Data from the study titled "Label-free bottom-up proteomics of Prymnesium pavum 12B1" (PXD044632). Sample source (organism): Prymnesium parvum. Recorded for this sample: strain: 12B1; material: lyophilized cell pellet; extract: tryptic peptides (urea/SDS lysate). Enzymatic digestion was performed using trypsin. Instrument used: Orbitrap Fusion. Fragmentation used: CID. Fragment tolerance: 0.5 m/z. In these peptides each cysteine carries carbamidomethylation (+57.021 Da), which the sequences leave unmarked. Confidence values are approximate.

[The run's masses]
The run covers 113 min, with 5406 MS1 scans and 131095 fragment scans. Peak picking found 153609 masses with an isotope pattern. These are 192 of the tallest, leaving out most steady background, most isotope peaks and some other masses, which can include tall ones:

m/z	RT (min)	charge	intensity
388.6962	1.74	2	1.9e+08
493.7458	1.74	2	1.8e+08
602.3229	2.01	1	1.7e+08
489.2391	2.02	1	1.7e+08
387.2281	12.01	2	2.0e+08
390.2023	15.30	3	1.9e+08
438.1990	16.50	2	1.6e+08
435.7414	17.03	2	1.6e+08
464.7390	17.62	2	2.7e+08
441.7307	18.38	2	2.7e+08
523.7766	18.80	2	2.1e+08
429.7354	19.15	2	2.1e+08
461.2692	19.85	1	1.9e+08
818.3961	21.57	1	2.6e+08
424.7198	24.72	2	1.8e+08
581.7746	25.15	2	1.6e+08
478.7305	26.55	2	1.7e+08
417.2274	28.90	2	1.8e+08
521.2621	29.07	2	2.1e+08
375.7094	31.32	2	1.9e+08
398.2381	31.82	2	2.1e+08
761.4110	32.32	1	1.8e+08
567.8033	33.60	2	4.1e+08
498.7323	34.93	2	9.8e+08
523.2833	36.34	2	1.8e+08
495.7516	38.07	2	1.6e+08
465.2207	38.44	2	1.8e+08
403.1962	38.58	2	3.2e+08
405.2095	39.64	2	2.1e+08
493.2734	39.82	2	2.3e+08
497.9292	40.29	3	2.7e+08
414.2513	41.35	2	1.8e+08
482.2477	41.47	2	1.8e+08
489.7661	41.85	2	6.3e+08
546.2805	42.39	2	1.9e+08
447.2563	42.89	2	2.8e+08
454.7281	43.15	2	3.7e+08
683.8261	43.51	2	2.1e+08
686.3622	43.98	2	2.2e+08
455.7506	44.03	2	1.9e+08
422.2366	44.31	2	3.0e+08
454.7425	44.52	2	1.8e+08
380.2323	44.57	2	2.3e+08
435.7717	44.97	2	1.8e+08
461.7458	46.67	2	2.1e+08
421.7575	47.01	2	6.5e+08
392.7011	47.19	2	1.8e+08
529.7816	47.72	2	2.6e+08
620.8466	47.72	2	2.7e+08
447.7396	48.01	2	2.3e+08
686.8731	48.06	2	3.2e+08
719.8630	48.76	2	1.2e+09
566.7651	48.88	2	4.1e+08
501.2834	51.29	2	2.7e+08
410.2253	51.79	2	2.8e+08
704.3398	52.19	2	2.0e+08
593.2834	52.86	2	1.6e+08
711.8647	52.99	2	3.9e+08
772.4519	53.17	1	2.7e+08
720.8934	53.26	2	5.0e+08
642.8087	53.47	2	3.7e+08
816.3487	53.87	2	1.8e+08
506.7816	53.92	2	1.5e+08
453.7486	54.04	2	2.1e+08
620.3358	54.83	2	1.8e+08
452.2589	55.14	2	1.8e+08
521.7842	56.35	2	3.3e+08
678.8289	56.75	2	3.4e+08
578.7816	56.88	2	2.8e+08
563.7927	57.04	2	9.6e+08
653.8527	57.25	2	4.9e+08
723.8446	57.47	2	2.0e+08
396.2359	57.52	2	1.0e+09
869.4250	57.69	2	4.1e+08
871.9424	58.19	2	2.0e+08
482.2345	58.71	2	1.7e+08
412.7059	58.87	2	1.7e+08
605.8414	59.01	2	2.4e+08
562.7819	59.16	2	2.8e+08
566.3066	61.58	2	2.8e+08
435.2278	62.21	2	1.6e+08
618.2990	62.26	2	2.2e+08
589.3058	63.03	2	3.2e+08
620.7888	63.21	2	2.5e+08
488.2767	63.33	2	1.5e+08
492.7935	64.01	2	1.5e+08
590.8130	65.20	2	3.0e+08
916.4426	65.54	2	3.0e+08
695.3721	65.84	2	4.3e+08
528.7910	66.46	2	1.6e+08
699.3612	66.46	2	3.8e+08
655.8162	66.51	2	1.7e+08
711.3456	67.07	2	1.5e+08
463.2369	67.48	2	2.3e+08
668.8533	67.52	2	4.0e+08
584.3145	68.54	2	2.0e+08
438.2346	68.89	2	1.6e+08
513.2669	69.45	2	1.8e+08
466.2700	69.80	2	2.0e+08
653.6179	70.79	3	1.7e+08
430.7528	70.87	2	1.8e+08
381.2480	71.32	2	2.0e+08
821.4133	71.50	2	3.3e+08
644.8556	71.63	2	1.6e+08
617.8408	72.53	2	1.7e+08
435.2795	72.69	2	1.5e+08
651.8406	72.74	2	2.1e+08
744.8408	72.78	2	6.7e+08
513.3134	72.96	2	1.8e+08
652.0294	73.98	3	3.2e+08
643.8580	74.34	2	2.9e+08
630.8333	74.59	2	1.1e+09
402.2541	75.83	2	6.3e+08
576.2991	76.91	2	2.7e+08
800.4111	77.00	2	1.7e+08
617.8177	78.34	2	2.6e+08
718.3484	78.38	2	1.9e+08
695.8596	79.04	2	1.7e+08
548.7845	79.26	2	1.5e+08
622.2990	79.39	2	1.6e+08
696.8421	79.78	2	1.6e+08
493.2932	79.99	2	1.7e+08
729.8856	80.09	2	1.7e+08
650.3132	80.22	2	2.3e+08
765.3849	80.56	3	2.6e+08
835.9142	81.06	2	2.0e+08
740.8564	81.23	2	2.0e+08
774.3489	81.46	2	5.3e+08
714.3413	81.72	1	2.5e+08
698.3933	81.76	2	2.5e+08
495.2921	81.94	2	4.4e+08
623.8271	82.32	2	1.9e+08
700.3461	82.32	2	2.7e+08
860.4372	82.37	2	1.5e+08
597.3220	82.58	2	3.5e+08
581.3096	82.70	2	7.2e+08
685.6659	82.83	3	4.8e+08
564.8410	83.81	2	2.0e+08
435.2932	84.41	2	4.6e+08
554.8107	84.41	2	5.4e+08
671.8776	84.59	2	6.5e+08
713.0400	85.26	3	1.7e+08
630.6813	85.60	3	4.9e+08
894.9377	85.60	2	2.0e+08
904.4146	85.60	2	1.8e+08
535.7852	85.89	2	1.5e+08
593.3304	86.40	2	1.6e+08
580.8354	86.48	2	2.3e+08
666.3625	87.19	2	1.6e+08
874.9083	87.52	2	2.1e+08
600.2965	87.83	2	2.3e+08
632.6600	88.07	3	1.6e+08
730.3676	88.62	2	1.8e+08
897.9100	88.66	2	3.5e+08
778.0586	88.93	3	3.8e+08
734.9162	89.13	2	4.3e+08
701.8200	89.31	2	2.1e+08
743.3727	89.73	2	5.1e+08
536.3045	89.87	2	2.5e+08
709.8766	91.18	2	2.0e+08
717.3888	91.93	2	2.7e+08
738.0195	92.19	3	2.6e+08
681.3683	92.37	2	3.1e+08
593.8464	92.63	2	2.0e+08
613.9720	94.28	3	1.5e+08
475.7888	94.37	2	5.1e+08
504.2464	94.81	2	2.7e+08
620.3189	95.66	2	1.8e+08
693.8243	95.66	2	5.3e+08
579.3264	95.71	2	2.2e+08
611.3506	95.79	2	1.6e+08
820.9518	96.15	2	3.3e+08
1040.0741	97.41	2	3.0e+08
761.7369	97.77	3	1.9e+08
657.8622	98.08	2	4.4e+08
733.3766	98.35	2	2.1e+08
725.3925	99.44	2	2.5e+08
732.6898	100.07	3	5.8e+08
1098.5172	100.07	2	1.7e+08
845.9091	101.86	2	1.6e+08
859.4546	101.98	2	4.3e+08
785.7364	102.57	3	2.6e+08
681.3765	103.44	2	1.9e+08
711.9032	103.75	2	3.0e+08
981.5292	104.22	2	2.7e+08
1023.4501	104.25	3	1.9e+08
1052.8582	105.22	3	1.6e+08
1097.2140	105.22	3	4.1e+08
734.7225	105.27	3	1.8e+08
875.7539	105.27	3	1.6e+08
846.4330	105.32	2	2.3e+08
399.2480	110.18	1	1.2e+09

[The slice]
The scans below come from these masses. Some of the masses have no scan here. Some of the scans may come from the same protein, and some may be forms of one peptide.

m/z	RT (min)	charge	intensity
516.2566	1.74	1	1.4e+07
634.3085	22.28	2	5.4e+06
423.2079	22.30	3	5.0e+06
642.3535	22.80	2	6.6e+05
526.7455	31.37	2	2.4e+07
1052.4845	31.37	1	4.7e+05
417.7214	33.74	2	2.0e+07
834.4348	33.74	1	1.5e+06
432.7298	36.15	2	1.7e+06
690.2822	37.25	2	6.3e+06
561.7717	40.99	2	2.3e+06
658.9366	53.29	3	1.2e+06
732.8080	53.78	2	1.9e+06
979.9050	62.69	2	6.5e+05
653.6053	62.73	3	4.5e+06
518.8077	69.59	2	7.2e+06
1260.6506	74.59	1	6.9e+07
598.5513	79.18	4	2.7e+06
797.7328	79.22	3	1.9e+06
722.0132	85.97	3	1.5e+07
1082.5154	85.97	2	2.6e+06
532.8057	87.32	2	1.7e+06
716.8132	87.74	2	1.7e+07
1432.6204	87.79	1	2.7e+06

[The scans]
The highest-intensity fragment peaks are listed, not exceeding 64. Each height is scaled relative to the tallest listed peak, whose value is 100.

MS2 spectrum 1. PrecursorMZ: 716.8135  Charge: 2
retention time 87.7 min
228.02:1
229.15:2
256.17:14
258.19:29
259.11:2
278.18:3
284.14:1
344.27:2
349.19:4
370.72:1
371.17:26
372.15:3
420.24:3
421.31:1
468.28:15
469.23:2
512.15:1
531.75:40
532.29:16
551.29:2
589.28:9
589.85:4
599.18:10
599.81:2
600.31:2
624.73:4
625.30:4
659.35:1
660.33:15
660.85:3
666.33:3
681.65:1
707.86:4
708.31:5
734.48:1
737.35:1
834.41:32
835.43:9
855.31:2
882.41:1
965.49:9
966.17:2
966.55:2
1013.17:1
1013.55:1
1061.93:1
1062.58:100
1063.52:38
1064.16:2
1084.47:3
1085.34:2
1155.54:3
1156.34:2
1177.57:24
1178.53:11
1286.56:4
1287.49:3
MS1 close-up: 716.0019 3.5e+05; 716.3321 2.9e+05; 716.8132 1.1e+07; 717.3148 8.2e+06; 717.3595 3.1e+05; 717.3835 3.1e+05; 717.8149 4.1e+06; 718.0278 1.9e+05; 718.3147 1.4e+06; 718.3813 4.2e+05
Fragment ions: {"y2": 278.18, "y3": 349.19, "y4": 420.24, "y5": 551.29, "y6": 666.33, "y8": 834.41, "y9": 965.49, "y10": 1062.58, "y10++": 531.75, "y11": 1177.57, "y11++": 589.28, "y12++": 624.73, "y13++": 660.33, "b3": 256.17, "b4": 371.17, "b5": 468.28, "b6": 599.18, "b9": 882.41, "b11": 1084.47, "b12": 1155.54, "b13": 1286.56, "parent-H2O++": 707.86, "b4 isotope": 372.15, "b5 isotope": 469.23, "y8 isotope": 835.43, "y10 isotope": 1063.52, "b11 isotope": 1085.34, "b12 isotope": 1156.34, "y11 isotope": 1178.53, "b13 isotope": 1287.49}
Candidate: [Acetyl]-AAADPMPADMAAMK
Assignment confidence: 0.99
Next best: n/a

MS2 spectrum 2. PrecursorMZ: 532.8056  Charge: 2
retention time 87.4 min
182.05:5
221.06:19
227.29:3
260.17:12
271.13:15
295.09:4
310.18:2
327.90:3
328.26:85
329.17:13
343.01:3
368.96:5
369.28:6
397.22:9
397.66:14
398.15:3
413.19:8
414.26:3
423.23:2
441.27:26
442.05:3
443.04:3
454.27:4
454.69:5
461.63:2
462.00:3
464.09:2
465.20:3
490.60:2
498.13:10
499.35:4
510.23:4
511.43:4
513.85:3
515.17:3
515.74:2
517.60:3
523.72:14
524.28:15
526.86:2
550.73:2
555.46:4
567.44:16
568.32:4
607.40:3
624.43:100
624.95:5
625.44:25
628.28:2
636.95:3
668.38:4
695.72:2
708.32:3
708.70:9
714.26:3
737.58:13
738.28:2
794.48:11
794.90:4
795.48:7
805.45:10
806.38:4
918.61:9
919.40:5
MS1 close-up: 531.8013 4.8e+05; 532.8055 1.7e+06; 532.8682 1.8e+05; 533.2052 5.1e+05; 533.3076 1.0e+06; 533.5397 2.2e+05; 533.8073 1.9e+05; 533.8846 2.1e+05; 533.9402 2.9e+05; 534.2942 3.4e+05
Fragment ions: {"y2": 260.17, "y3": 397.22, "y4": 510.23, "y5": 567.44, "y6": 624.43, "y7": 737.58, "y8": 794.48, "b2": 271.13, "b3": 328.26, "b4": 441.27, "b5": 498.13, "b6": 555.46, "b7": 668.38, "b8": 805.45, "b9": 918.61, "y6-NH3": 607.40, "b3-H2O": 310.18, "b4-H2O": 423.23, "a4": 413.19, "parent-H2O++": 523.72, "y5 isotope": 568.32, "b8 isotope": 806.38}
Candidate: [Formyl]-ELGIGGLHIK
Assignment confidence: 0.90
Next best: n/a

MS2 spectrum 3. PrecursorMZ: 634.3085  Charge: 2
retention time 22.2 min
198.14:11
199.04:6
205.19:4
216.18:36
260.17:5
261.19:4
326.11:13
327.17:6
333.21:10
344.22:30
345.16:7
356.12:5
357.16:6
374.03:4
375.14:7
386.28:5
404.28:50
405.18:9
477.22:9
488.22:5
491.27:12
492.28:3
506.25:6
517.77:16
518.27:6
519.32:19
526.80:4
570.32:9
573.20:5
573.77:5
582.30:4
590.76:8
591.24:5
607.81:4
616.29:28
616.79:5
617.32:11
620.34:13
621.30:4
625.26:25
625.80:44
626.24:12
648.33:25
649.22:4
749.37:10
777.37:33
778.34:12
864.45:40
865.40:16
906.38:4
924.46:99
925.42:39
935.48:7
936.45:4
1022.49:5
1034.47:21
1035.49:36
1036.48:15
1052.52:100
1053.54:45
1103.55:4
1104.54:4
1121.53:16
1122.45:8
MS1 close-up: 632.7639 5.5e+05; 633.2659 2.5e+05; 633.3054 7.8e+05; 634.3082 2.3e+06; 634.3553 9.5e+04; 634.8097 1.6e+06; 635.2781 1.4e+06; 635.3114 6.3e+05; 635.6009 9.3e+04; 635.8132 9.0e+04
Fragment ions: {"y3": 333.21, "y4": 404.28, "y5": 519.32, "y5++": 260.17, "y6": 648.33, "y7": 777.37, "y8": 924.46, "y9": 1052.52, "y9++": 526.80, "y10++": 590.76, "b2": 216.18, "b3": 344.22, "b4": 491.27, "b5": 620.34, "b6": 749.37, "b7": 864.45, "b8": 935.48, "b9": 1022.49, "b10": 1121.53, "y4-H2O": 386.28, "y8-H2O": 906.38, "y9-H2O": 1034.47, "y9-NH3": 1035.49, "y9-H2O++": 517.77, "b2-H2O": 198.14, "b3-H2O": 326.11, "b10-H2O": 1103.55, "parent-H2O++": 625.80, "y4 isotope": 405.18, "b4 isotope": 492.28, "b5 isotope": 621.30, "y6 isotope": 649.22, "y7 isotope": 778.34, "b7 isotope": 865.40, "y8 isotope": 925.42, "b8 isotope": 936.45, "y9-NH3 isotope": 1036.48, "y9 isotope": 1053.54, "b10 isotope": 1122.45}
Candidate: SKQFEEDASVK
Assignment confidence: 0.99
Next best: n/a

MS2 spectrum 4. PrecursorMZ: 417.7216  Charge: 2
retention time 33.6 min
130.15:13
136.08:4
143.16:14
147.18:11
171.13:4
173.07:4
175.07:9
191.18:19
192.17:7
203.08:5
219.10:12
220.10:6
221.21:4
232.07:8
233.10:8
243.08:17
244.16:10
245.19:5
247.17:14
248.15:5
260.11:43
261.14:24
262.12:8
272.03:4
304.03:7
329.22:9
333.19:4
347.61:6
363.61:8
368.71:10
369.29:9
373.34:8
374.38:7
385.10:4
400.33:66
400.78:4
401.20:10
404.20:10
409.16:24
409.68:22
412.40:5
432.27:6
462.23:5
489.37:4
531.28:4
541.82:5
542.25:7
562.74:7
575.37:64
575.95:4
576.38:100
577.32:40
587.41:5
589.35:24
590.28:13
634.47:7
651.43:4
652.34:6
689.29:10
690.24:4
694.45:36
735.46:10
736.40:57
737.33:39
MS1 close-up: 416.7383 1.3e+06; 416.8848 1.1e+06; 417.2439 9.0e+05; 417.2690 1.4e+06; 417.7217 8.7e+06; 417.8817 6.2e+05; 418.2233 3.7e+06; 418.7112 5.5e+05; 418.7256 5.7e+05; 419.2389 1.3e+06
Fragment ions: {"y1": 147.18, "y3": 373.34, "y5": 575.37, "y6": 735.46, "b2": 260.11, "b4": 462.23, "y1-NH3": 130.15, "b3-H2O": 329.22, "a2": 232.07}
Candidate: VCSDLIK
Assignment confidence: 0.95
Next best: n/a

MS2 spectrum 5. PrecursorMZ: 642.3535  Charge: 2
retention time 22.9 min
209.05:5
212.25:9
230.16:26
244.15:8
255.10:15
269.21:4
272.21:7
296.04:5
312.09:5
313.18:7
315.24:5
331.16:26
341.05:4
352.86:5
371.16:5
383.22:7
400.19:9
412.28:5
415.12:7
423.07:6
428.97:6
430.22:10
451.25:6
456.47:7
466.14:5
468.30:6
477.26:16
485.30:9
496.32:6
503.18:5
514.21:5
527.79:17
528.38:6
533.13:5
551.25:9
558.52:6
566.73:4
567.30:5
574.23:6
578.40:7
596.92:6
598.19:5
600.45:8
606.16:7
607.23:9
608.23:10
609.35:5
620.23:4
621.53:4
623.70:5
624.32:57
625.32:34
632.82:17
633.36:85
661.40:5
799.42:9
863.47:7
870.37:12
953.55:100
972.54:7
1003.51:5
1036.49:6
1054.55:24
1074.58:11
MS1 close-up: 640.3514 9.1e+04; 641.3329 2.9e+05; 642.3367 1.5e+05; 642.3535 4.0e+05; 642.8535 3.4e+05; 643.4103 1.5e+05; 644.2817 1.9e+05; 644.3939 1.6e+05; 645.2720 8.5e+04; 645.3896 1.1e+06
Fragment ions: {"y5": 574.23, "y8": 799.42, "y10": 953.55, "y10++": 477.26, "y11": 1054.55, "y11++": 527.79, "b2": 230.16, "b3": 331.16, "b5": 485.30, "y11-H2O": 1036.49, "b2-H2O": 212.25, "b3-H2O": 313.18, "y8++ or a4": 400.19, "parent-H2O++": 633.36}
Candidate: TKTPGPGAQSALR
Assignment confidence: 0.85
Next best: other (prob. 0.15)

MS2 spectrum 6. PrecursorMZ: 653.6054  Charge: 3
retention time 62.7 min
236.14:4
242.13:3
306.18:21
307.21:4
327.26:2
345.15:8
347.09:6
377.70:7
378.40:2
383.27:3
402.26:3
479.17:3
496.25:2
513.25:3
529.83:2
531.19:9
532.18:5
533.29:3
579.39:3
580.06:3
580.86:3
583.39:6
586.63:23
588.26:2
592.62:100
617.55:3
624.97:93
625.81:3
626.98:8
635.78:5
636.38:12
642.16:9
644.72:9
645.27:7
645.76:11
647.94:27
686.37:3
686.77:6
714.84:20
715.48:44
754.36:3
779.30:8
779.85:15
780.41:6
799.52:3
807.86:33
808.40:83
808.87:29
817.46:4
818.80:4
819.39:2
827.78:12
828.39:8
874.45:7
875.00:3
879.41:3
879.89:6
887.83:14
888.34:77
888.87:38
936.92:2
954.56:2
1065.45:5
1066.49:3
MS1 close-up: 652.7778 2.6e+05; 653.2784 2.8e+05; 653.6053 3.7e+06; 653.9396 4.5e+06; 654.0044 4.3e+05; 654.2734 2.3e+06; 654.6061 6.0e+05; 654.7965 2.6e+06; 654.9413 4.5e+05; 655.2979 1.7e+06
Fragment ions: {"y2": 306.18, "y5": 754.36, "y9++": 635.78, "y10++": 686.37, "y11++": 714.84, "y13++": 807.86, "y14++": 888.34, "y14+++": 592.62, "y15+++": 624.97, "b3": 345.15, "b5": 531.19, "b6": 588.26, "b14++": 827.78, "b5-H2O": 513.25, "parent-H2O+++": 647.94}
Candidate: SPCGEGTNTWDRYEMR
Assignment confidence: 0.99
Next best: n/a

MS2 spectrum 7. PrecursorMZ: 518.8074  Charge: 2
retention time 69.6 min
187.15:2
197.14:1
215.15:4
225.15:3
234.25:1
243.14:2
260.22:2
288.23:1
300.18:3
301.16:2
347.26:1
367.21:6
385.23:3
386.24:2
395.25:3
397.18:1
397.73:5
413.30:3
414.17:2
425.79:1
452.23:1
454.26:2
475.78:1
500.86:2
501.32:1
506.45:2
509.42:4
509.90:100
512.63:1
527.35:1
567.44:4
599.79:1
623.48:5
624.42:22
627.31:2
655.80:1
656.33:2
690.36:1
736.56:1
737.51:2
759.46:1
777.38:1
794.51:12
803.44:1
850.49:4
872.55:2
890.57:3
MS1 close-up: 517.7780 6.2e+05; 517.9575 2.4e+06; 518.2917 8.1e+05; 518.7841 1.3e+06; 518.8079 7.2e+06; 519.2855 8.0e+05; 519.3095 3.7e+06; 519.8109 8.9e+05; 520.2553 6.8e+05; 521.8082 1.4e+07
Against scan 2, this peptide measures about 28.00 Da lighter. The peaks in common include that scan's y5, y6, y7 and y8. Shifted by that mass: that scan's b2 to 243.14, b3 to 300.18, b4 to 413.30.
Fragment ions: {"y5": 567.44, "y6": 624.42, "y7": 737.51, "y8": 794.51, "y8++": 397.73, "b2": 243.14, "b3": 300.18, "b4": 413.30, "b2-H2O": 225.15, "b4-H2O": 395.25, "b6-H2O": 509.42, "a2": 215.15, "a4": 385.23, "parent-H2O++": 509.90}
Candidate: ELGIGGLHIK
Assignment confidence: 0.99
Next best: n/a

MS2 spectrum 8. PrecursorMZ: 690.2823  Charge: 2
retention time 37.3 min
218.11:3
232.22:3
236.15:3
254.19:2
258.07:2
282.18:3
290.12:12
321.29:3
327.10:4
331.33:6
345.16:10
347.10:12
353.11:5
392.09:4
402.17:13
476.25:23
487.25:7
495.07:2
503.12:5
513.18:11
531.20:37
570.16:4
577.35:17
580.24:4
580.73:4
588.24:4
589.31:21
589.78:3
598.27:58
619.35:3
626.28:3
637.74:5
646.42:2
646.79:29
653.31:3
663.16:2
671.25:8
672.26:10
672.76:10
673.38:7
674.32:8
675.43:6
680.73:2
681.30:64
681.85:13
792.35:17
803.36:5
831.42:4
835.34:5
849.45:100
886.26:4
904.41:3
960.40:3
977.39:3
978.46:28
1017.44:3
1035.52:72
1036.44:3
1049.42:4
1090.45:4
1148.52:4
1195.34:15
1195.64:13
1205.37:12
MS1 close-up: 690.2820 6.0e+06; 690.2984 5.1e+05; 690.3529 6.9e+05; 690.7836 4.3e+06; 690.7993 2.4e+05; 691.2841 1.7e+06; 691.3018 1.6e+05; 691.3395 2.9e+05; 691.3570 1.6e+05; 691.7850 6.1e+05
Against scan 6, this peptide measures about 579.24 Da lighter. The peaks in common include scan 6's b3, b5 and b6. Moved by the same mass, divided by the ion's charge: scan 6's y14++ to 598.27 (y10++ here).
Fragment ions: {"y2": 290.12, "y3": 476.25, "y4": 577.35, "y6": 792.35, "y7": 849.45, "y8": 978.46, "y9": 1035.52, "y10": 1195.34, "y10++": 598.27, "y11++": 646.79, "b3": 345.16, "b4": 402.17, "b5": 531.20, "b6": 588.24, "b8": 803.36, "b9": 904.41, "b10": 1090.45, "b11": 1205.37, "y5-NH3": 674.32, "y7-H2O": 831.42, "y8-H2O": 960.40, "y9-H2O": 1017.44, "y10-H2O++": 589.31, "b3-H2O": 327.10, "b5-H2O": 513.18, "b6-H2O": 570.16, "b7-H2O": 671.25, "b7-NH3": 672.26, "a5": 503.12, "parent-H2O++": 681.30, "y9 isotope": 1036.44}
Candidate: SPCGEGTNTWDR
Assignment confidence: 0.99
Next best: n/a

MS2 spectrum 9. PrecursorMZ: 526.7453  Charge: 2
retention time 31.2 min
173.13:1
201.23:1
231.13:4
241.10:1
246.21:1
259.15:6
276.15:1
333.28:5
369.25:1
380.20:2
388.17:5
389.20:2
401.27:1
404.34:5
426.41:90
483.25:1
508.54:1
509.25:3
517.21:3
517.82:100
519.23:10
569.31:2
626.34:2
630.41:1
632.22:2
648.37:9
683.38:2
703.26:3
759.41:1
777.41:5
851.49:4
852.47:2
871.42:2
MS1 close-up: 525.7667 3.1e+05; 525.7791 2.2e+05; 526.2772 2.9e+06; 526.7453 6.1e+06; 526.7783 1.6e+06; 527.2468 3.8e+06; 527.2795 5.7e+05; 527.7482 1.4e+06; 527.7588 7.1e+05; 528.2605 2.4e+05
Compared with scan 3, the neutral mass is about 215.13 Da lighter. The peaks in common include that scan's y3, y4, y5, y6 and y7.
Fragment ions: {"y2": 246.21, "y3": 333.28, "y4": 404.34, "y5": 519.23, "y6": 648.37, "y7": 777.41, "y7-H2O++": 380.20, "b2-NH3": 259.15, "b3-NH3": 388.17, "b4-NH3": 517.21, "b5-NH3": 632.22, "b6-NH3": 703.26, "parent-H2O++": 517.82}
Candidate: QFEEDASVK
Assignment confidence: 0.99
Next best: n/a

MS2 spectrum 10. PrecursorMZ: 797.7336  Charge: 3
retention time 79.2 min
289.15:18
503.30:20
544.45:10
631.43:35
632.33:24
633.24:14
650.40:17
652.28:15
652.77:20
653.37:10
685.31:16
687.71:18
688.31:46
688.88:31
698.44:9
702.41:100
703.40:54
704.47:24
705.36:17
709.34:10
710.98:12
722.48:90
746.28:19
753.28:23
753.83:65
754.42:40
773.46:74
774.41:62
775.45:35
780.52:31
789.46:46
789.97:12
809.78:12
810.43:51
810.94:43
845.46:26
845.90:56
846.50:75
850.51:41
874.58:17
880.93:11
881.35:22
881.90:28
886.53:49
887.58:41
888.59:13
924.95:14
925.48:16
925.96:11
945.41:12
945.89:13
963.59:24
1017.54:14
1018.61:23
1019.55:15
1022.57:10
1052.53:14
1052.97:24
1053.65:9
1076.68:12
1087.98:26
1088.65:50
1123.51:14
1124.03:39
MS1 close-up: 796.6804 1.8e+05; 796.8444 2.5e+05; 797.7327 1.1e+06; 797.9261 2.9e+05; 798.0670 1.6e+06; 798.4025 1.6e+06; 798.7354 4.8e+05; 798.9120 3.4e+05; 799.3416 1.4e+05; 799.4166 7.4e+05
Fragment ions: {"y3": 289.15, "y5": 503.30, "y6": 631.43, "y7": 702.41, "y8": 773.46, "y9": 886.53, "y10": 1017.54, "y11": 1088.65, "y16++": 789.46, "b6": 685.31, "b12++": 652.28, "b13++": 688.31, "b15++": 809.78, "b16++": 845.90, "b17++": 880.93, "y15++ or b14++": 753.83, "y7 isotope": 703.40}
Candidate: VKADRDEASPYAAMLAAQDVAAK
Assignment confidence: 0.99
Next best: n/a

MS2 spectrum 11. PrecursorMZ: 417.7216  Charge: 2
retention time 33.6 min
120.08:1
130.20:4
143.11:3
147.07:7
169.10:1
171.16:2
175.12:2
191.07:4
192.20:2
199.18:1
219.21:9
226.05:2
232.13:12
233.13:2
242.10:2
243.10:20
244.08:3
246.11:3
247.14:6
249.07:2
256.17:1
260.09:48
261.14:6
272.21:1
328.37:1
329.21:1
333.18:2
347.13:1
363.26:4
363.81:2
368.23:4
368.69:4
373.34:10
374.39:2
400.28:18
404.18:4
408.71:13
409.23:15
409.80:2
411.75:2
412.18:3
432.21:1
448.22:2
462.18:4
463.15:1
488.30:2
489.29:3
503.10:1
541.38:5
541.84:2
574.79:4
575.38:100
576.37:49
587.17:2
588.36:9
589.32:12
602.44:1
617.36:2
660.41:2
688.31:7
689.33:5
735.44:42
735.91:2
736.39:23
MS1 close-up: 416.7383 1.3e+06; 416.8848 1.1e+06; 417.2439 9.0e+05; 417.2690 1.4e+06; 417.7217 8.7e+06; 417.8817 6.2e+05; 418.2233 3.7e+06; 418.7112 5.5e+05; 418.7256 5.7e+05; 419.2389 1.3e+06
The same precursor as scan 4 and at about the same time. The peaks in common include that scan's b2, b4, y1, y3, y5 and y6.
Fragment ions: {"y1": 147.07, "y3": 373.34, "y4": 488.30, "y5": 575.38, "y6": 735.44, "y6++": 368.23, "b2": 260.09, "b4": 462.18, "b6": 688.31, "a2": 232.13, "a6": 660.41, "y2-NH3 or b2-NH3": 243.10, "parent-H2O++": 408.71, "y3 isotope": 374.39, "b4 isotope": 463.15, "y5 isotope": 576.37}
Candidate: VCSDLIK
Assignment confidence: 0.99
Next best: n/a

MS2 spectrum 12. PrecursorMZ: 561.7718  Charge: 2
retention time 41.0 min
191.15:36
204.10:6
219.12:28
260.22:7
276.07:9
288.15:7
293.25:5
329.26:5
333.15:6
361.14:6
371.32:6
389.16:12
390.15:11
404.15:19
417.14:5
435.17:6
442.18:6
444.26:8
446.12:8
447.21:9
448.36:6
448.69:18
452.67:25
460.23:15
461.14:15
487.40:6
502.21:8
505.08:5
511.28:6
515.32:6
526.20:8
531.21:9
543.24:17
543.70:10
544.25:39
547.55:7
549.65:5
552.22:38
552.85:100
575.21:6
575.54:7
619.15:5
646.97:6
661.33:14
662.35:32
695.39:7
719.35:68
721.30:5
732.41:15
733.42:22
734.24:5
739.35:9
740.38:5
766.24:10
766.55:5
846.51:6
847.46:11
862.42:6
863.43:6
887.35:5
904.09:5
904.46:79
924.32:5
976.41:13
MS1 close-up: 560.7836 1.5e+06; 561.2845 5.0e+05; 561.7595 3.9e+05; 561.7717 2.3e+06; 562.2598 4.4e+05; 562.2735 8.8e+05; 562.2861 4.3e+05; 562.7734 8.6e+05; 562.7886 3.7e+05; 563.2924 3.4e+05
Fragment ions: {"y2": 260.22, "y3": 389.16, "y5": 575.21, "y5++": 288.15, "y6": 662.35, "y7": 719.35, "y8": 847.46, "y9": 904.46, "y9++": 452.67, "y10++": 526.20, "b2": 219.12, "b3": 276.07, "b4": 404.15, "b7": 619.15, "b9": 863.43, "b10": 976.41, "y3-H2O": 371.32, "y9-NH3": 887.35, "b6-NH3": 531.21, "a2": 191.15, "parent-H2O++": 552.85}
Candidate: AFGQGSADEIK
Assignment confidence: 0.99
Next best: n/a

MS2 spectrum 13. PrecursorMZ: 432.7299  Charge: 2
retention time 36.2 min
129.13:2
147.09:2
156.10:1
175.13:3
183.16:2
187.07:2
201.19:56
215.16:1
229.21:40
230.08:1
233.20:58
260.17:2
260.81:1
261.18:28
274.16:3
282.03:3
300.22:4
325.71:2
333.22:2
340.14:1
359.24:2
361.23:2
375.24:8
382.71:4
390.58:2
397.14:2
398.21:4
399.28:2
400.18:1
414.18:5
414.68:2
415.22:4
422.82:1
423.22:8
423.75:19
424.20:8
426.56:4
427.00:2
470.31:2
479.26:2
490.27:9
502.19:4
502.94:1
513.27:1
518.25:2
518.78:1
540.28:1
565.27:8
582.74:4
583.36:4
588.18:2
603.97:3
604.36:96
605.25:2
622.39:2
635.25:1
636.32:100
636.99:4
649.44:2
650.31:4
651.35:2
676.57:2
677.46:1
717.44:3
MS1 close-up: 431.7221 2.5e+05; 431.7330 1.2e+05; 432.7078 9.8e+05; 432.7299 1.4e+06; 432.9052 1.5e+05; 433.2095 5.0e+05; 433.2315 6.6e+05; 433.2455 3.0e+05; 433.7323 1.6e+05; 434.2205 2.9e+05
Fragment ions: {"y1": 175.13, "y2": 274.16, "y5": 604.36, "y6": 717.44, "y6++": 359.24, "b2": 261.18, "a2": 233.20, "b3 or y3": 375.24, "y4 or b4": 490.27, "parent-H2O++": 423.75, "y5 isotope": 605.25}
Candidate: FINDTVR
Assignment confidence: 0.98
Next best: n/a

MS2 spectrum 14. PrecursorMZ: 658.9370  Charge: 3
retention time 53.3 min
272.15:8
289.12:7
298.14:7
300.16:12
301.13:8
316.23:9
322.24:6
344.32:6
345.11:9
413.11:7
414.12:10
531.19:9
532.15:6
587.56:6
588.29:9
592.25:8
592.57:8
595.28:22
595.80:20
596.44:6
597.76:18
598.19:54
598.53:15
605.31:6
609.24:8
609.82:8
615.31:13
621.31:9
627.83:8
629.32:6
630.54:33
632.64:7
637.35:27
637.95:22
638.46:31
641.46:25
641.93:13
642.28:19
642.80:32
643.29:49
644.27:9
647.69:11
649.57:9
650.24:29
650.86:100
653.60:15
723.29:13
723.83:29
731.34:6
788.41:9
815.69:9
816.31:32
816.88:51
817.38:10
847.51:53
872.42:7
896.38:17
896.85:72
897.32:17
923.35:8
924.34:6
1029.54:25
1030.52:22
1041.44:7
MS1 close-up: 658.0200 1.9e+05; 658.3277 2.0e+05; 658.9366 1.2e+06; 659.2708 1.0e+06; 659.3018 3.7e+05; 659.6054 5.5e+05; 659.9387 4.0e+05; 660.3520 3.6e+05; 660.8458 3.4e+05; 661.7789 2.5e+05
Against scan 6, the neutral mass is about 15.99 Da heavier. Recurring here: that scan's b3, b5 and b6. Shifted by that mass, divided by the ion's charge: scan 6's y2 to 322.24, y11++ to 723.29, y13++ to 816.31, y14+++ to 597.76.
Fragment ions: {"y2": 322.24, "y11++": 723.29, "y13++": 816.31, "y14+++": 597.76, "b3": 345.11, "b5": 531.19, "b6": 588.29}
Candidate: SPCGEGTNTWDRYEM[Oxidation]R
Assignment confidence: 0.90
Next best: n/a

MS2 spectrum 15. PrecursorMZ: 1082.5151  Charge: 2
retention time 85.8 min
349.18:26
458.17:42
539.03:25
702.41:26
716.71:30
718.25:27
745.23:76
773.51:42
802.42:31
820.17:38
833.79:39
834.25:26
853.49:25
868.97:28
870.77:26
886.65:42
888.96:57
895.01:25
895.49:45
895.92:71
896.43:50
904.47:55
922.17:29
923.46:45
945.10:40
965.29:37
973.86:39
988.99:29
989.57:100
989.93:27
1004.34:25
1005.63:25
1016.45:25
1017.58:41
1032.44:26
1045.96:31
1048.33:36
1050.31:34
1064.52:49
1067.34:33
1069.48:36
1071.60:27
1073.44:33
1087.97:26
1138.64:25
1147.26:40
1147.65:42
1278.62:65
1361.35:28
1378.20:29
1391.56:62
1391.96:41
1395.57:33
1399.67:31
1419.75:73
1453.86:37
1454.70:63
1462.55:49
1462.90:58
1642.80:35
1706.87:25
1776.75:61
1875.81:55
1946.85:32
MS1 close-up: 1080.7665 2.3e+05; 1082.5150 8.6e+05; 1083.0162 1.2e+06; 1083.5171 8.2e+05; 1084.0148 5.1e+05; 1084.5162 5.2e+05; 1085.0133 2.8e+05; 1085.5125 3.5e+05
Compared with scan 10, the neutral mass is about 227.16 Da lighter. Shared peaks include scan 10's y7, y8, y9 and y10. Moved by the same mass, divided by the ion's charge: scan 10's b6 to 458.17 (b4 here), b12++ to 539.03 (b10++ here).
Fragment ions: {"y7": 702.41, "y8": 773.51, "y9": 886.65, "y10": 1017.58, "y14": 1419.75, "y17": 1706.87, "y19++": 989.57, "b4": 458.17, "b7": 745.23, "b9": 1005.63, "b10++": 539.03, "b11": 1147.65, "b12": 1278.62, "b13": 1391.56, "b14": 1462.55, "b17": 1776.75, "b17++": 888.96, "b18": 1875.81, "b19": 1946.85, "y11-NH3": 1071.60, "parent-H2O++": 1073.44}
Candidate: ADRDEASPYAAMLAAQDVAAK
Assignment confidence: 0.99
Next best: n/a

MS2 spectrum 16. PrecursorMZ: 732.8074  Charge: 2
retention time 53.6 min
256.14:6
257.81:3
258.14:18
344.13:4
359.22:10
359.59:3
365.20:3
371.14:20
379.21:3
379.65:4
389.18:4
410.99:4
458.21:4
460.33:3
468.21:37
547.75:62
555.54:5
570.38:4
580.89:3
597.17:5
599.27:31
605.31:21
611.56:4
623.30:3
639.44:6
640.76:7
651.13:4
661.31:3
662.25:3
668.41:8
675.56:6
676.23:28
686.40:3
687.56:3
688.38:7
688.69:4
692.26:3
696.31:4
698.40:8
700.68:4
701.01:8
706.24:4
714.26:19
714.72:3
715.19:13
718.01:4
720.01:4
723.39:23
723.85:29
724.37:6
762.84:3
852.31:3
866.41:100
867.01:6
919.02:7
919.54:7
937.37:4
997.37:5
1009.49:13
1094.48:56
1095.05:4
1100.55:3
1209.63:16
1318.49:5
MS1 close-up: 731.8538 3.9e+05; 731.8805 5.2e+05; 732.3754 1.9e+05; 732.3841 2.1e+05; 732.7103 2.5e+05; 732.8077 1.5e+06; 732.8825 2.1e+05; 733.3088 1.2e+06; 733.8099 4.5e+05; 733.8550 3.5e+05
Against scan 1, this peptide measures about 31.99 Da heavier. The peaks in common include that scan's b3, b4, b5 and b6. Moved by the same mass: that scan's b13 to 1318.49, y6 to 698.40, y8 to 866.41, y9 to 997.37, y10 to 1094.48.
Fragment ions: {"y3": 365.20, "y6": 698.40, "y8": 866.41, "y9": 997.37, "y10": 1094.48, "y10++": 547.75, "y11": 1209.63, "y11++": 605.31, "y12++": 640.76, "y13++": 676.23, "b3": 256.14, "b4": 371.14, "b5": 468.21, "b6": 599.27, "b7": 696.31, "b11": 1100.55, "b13": 1318.49, "parent-H2O++": 723.85}
Candidate: [Acetyl]-AAADPMPADM[Oxidation]AAM[Oxidation]K
Assignment confidence: 0.99
Next best: n/a

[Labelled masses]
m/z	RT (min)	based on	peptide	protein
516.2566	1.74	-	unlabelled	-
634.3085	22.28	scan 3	SKQFEEDASVK	Small ribosomal subunit protein uS10 domain-containing protein (A0AB34ITM2)
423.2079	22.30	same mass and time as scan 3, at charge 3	SKQFEEDASVK	Small ribosomal subunit protein uS10 domain-containing protein (A0AB34ITM2)
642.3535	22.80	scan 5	TKTPGPGAQSALR	40S ribosomal protein S14 (A0AB34JHK8)
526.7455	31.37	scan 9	QFEEDASVK	Small ribosomal subunit protein uS10 domain-containing protein (A0AB34ITM2)
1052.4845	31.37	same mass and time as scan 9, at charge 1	QFEEDASVK	Small ribosomal subunit protein uS10 domain-containing protein (A0AB34ITM2)
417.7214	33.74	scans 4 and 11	VCSDLIK	Small ribosomal subunit protein uS10 domain-containing protein (A0AB34ITM2)
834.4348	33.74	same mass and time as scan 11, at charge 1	VCSDLIK	Small ribosomal subunit protein uS10 domain-containing protein (A0AB34ITM2)
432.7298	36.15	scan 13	FINDTVR	Cwf15/Cwc15 cell cycle control protein (A0AB34IUA1)
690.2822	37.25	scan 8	SPCGEGTNTWDR	Small ribosomal subunit protein uS10 domain-containing protein (A0AB34ITM2)
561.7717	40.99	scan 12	AFGQGSADEIK	Cwf15/Cwc15 cell cycle control protein (A0AB34IUA1)
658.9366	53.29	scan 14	SPCGEGTNTWDRYEM[Oxidation]R	Small ribosomal subunit protein uS10 domain-containing protein (A0AB34ITM2)
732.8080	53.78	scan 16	[Acetyl]-AAADPMPADM[Oxidation]AAM[Oxidation]K	Small ribosomal subunit protein uS10 domain-containing protein (A0AB34ITM2)
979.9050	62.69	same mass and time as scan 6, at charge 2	SPCGEGTNTWDRYEMR	Small ribosomal subunit protein uS10 domain-containing protein (A0AB34ITM2)
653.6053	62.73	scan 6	SPCGEGTNTWDRYEMR	Small ribosomal subunit protein uS10 domain-containing protein (A0AB34ITM2)
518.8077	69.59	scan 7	ELGIGGLHIK	40S ribosomal protein S14 (A0AB34JHK8)
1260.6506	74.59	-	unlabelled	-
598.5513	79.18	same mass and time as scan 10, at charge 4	VKADRDEASPYAAMLAAQDVAAK	40S ribosomal protein S14 (A0AB34JHK8)
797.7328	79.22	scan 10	VKADRDEASPYAAMLAAQDVAAK	40S ribosomal protein S14 (A0AB34JHK8)
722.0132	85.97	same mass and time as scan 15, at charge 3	ADRDEASPYAAMLAAQDVAAK	40S ribosomal protein S14 (A0AB34JHK8)
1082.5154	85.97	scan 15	ADRDEASPYAAMLAAQDVAAK	40S ribosomal protein S14 (A0AB34JHK8)
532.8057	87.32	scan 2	[Formyl]-ELGIGGLHIK	40S ribosomal protein S14 (A0AB34JHK8)
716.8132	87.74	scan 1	[Acetyl]-AAADPMPADMAAMK	Small ribosomal subunit protein uS10 domain-containing protein (A0AB34ITM2)
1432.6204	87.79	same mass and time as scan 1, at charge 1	[Acetyl]-AAADPMPADMAAMK	Small ribosomal subunit protein uS10 domain-containing protein (A0AB34ITM2)

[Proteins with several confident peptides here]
- Scans 1, 3, 4, 6, 8, 9, 11, 14 and 16: 6 peptides of Small ribosomal subunit protein uS10 domain-containing protein (AB1Y20_010731, A0AB34ITM2). These scans cover residues 2-26, 45-51 and 78-93 of its 130 residues.
- Scans 2, 5, 7, 10 and 15: 4 peptides of 40S ribosomal protein S14 (AB1Y20_021180, A0AB34JHK8). These scans cover residues 62-84, 87-96 and 105-117 of its 151 residues.
- Scans 12 and 13: 2 peptides of Cwf15/Cwc15 cell cycle control protein (AB1Y20_010950, A0AB34IUA1). These scans cover residues 45-55 and 219-225 of its 238 residues.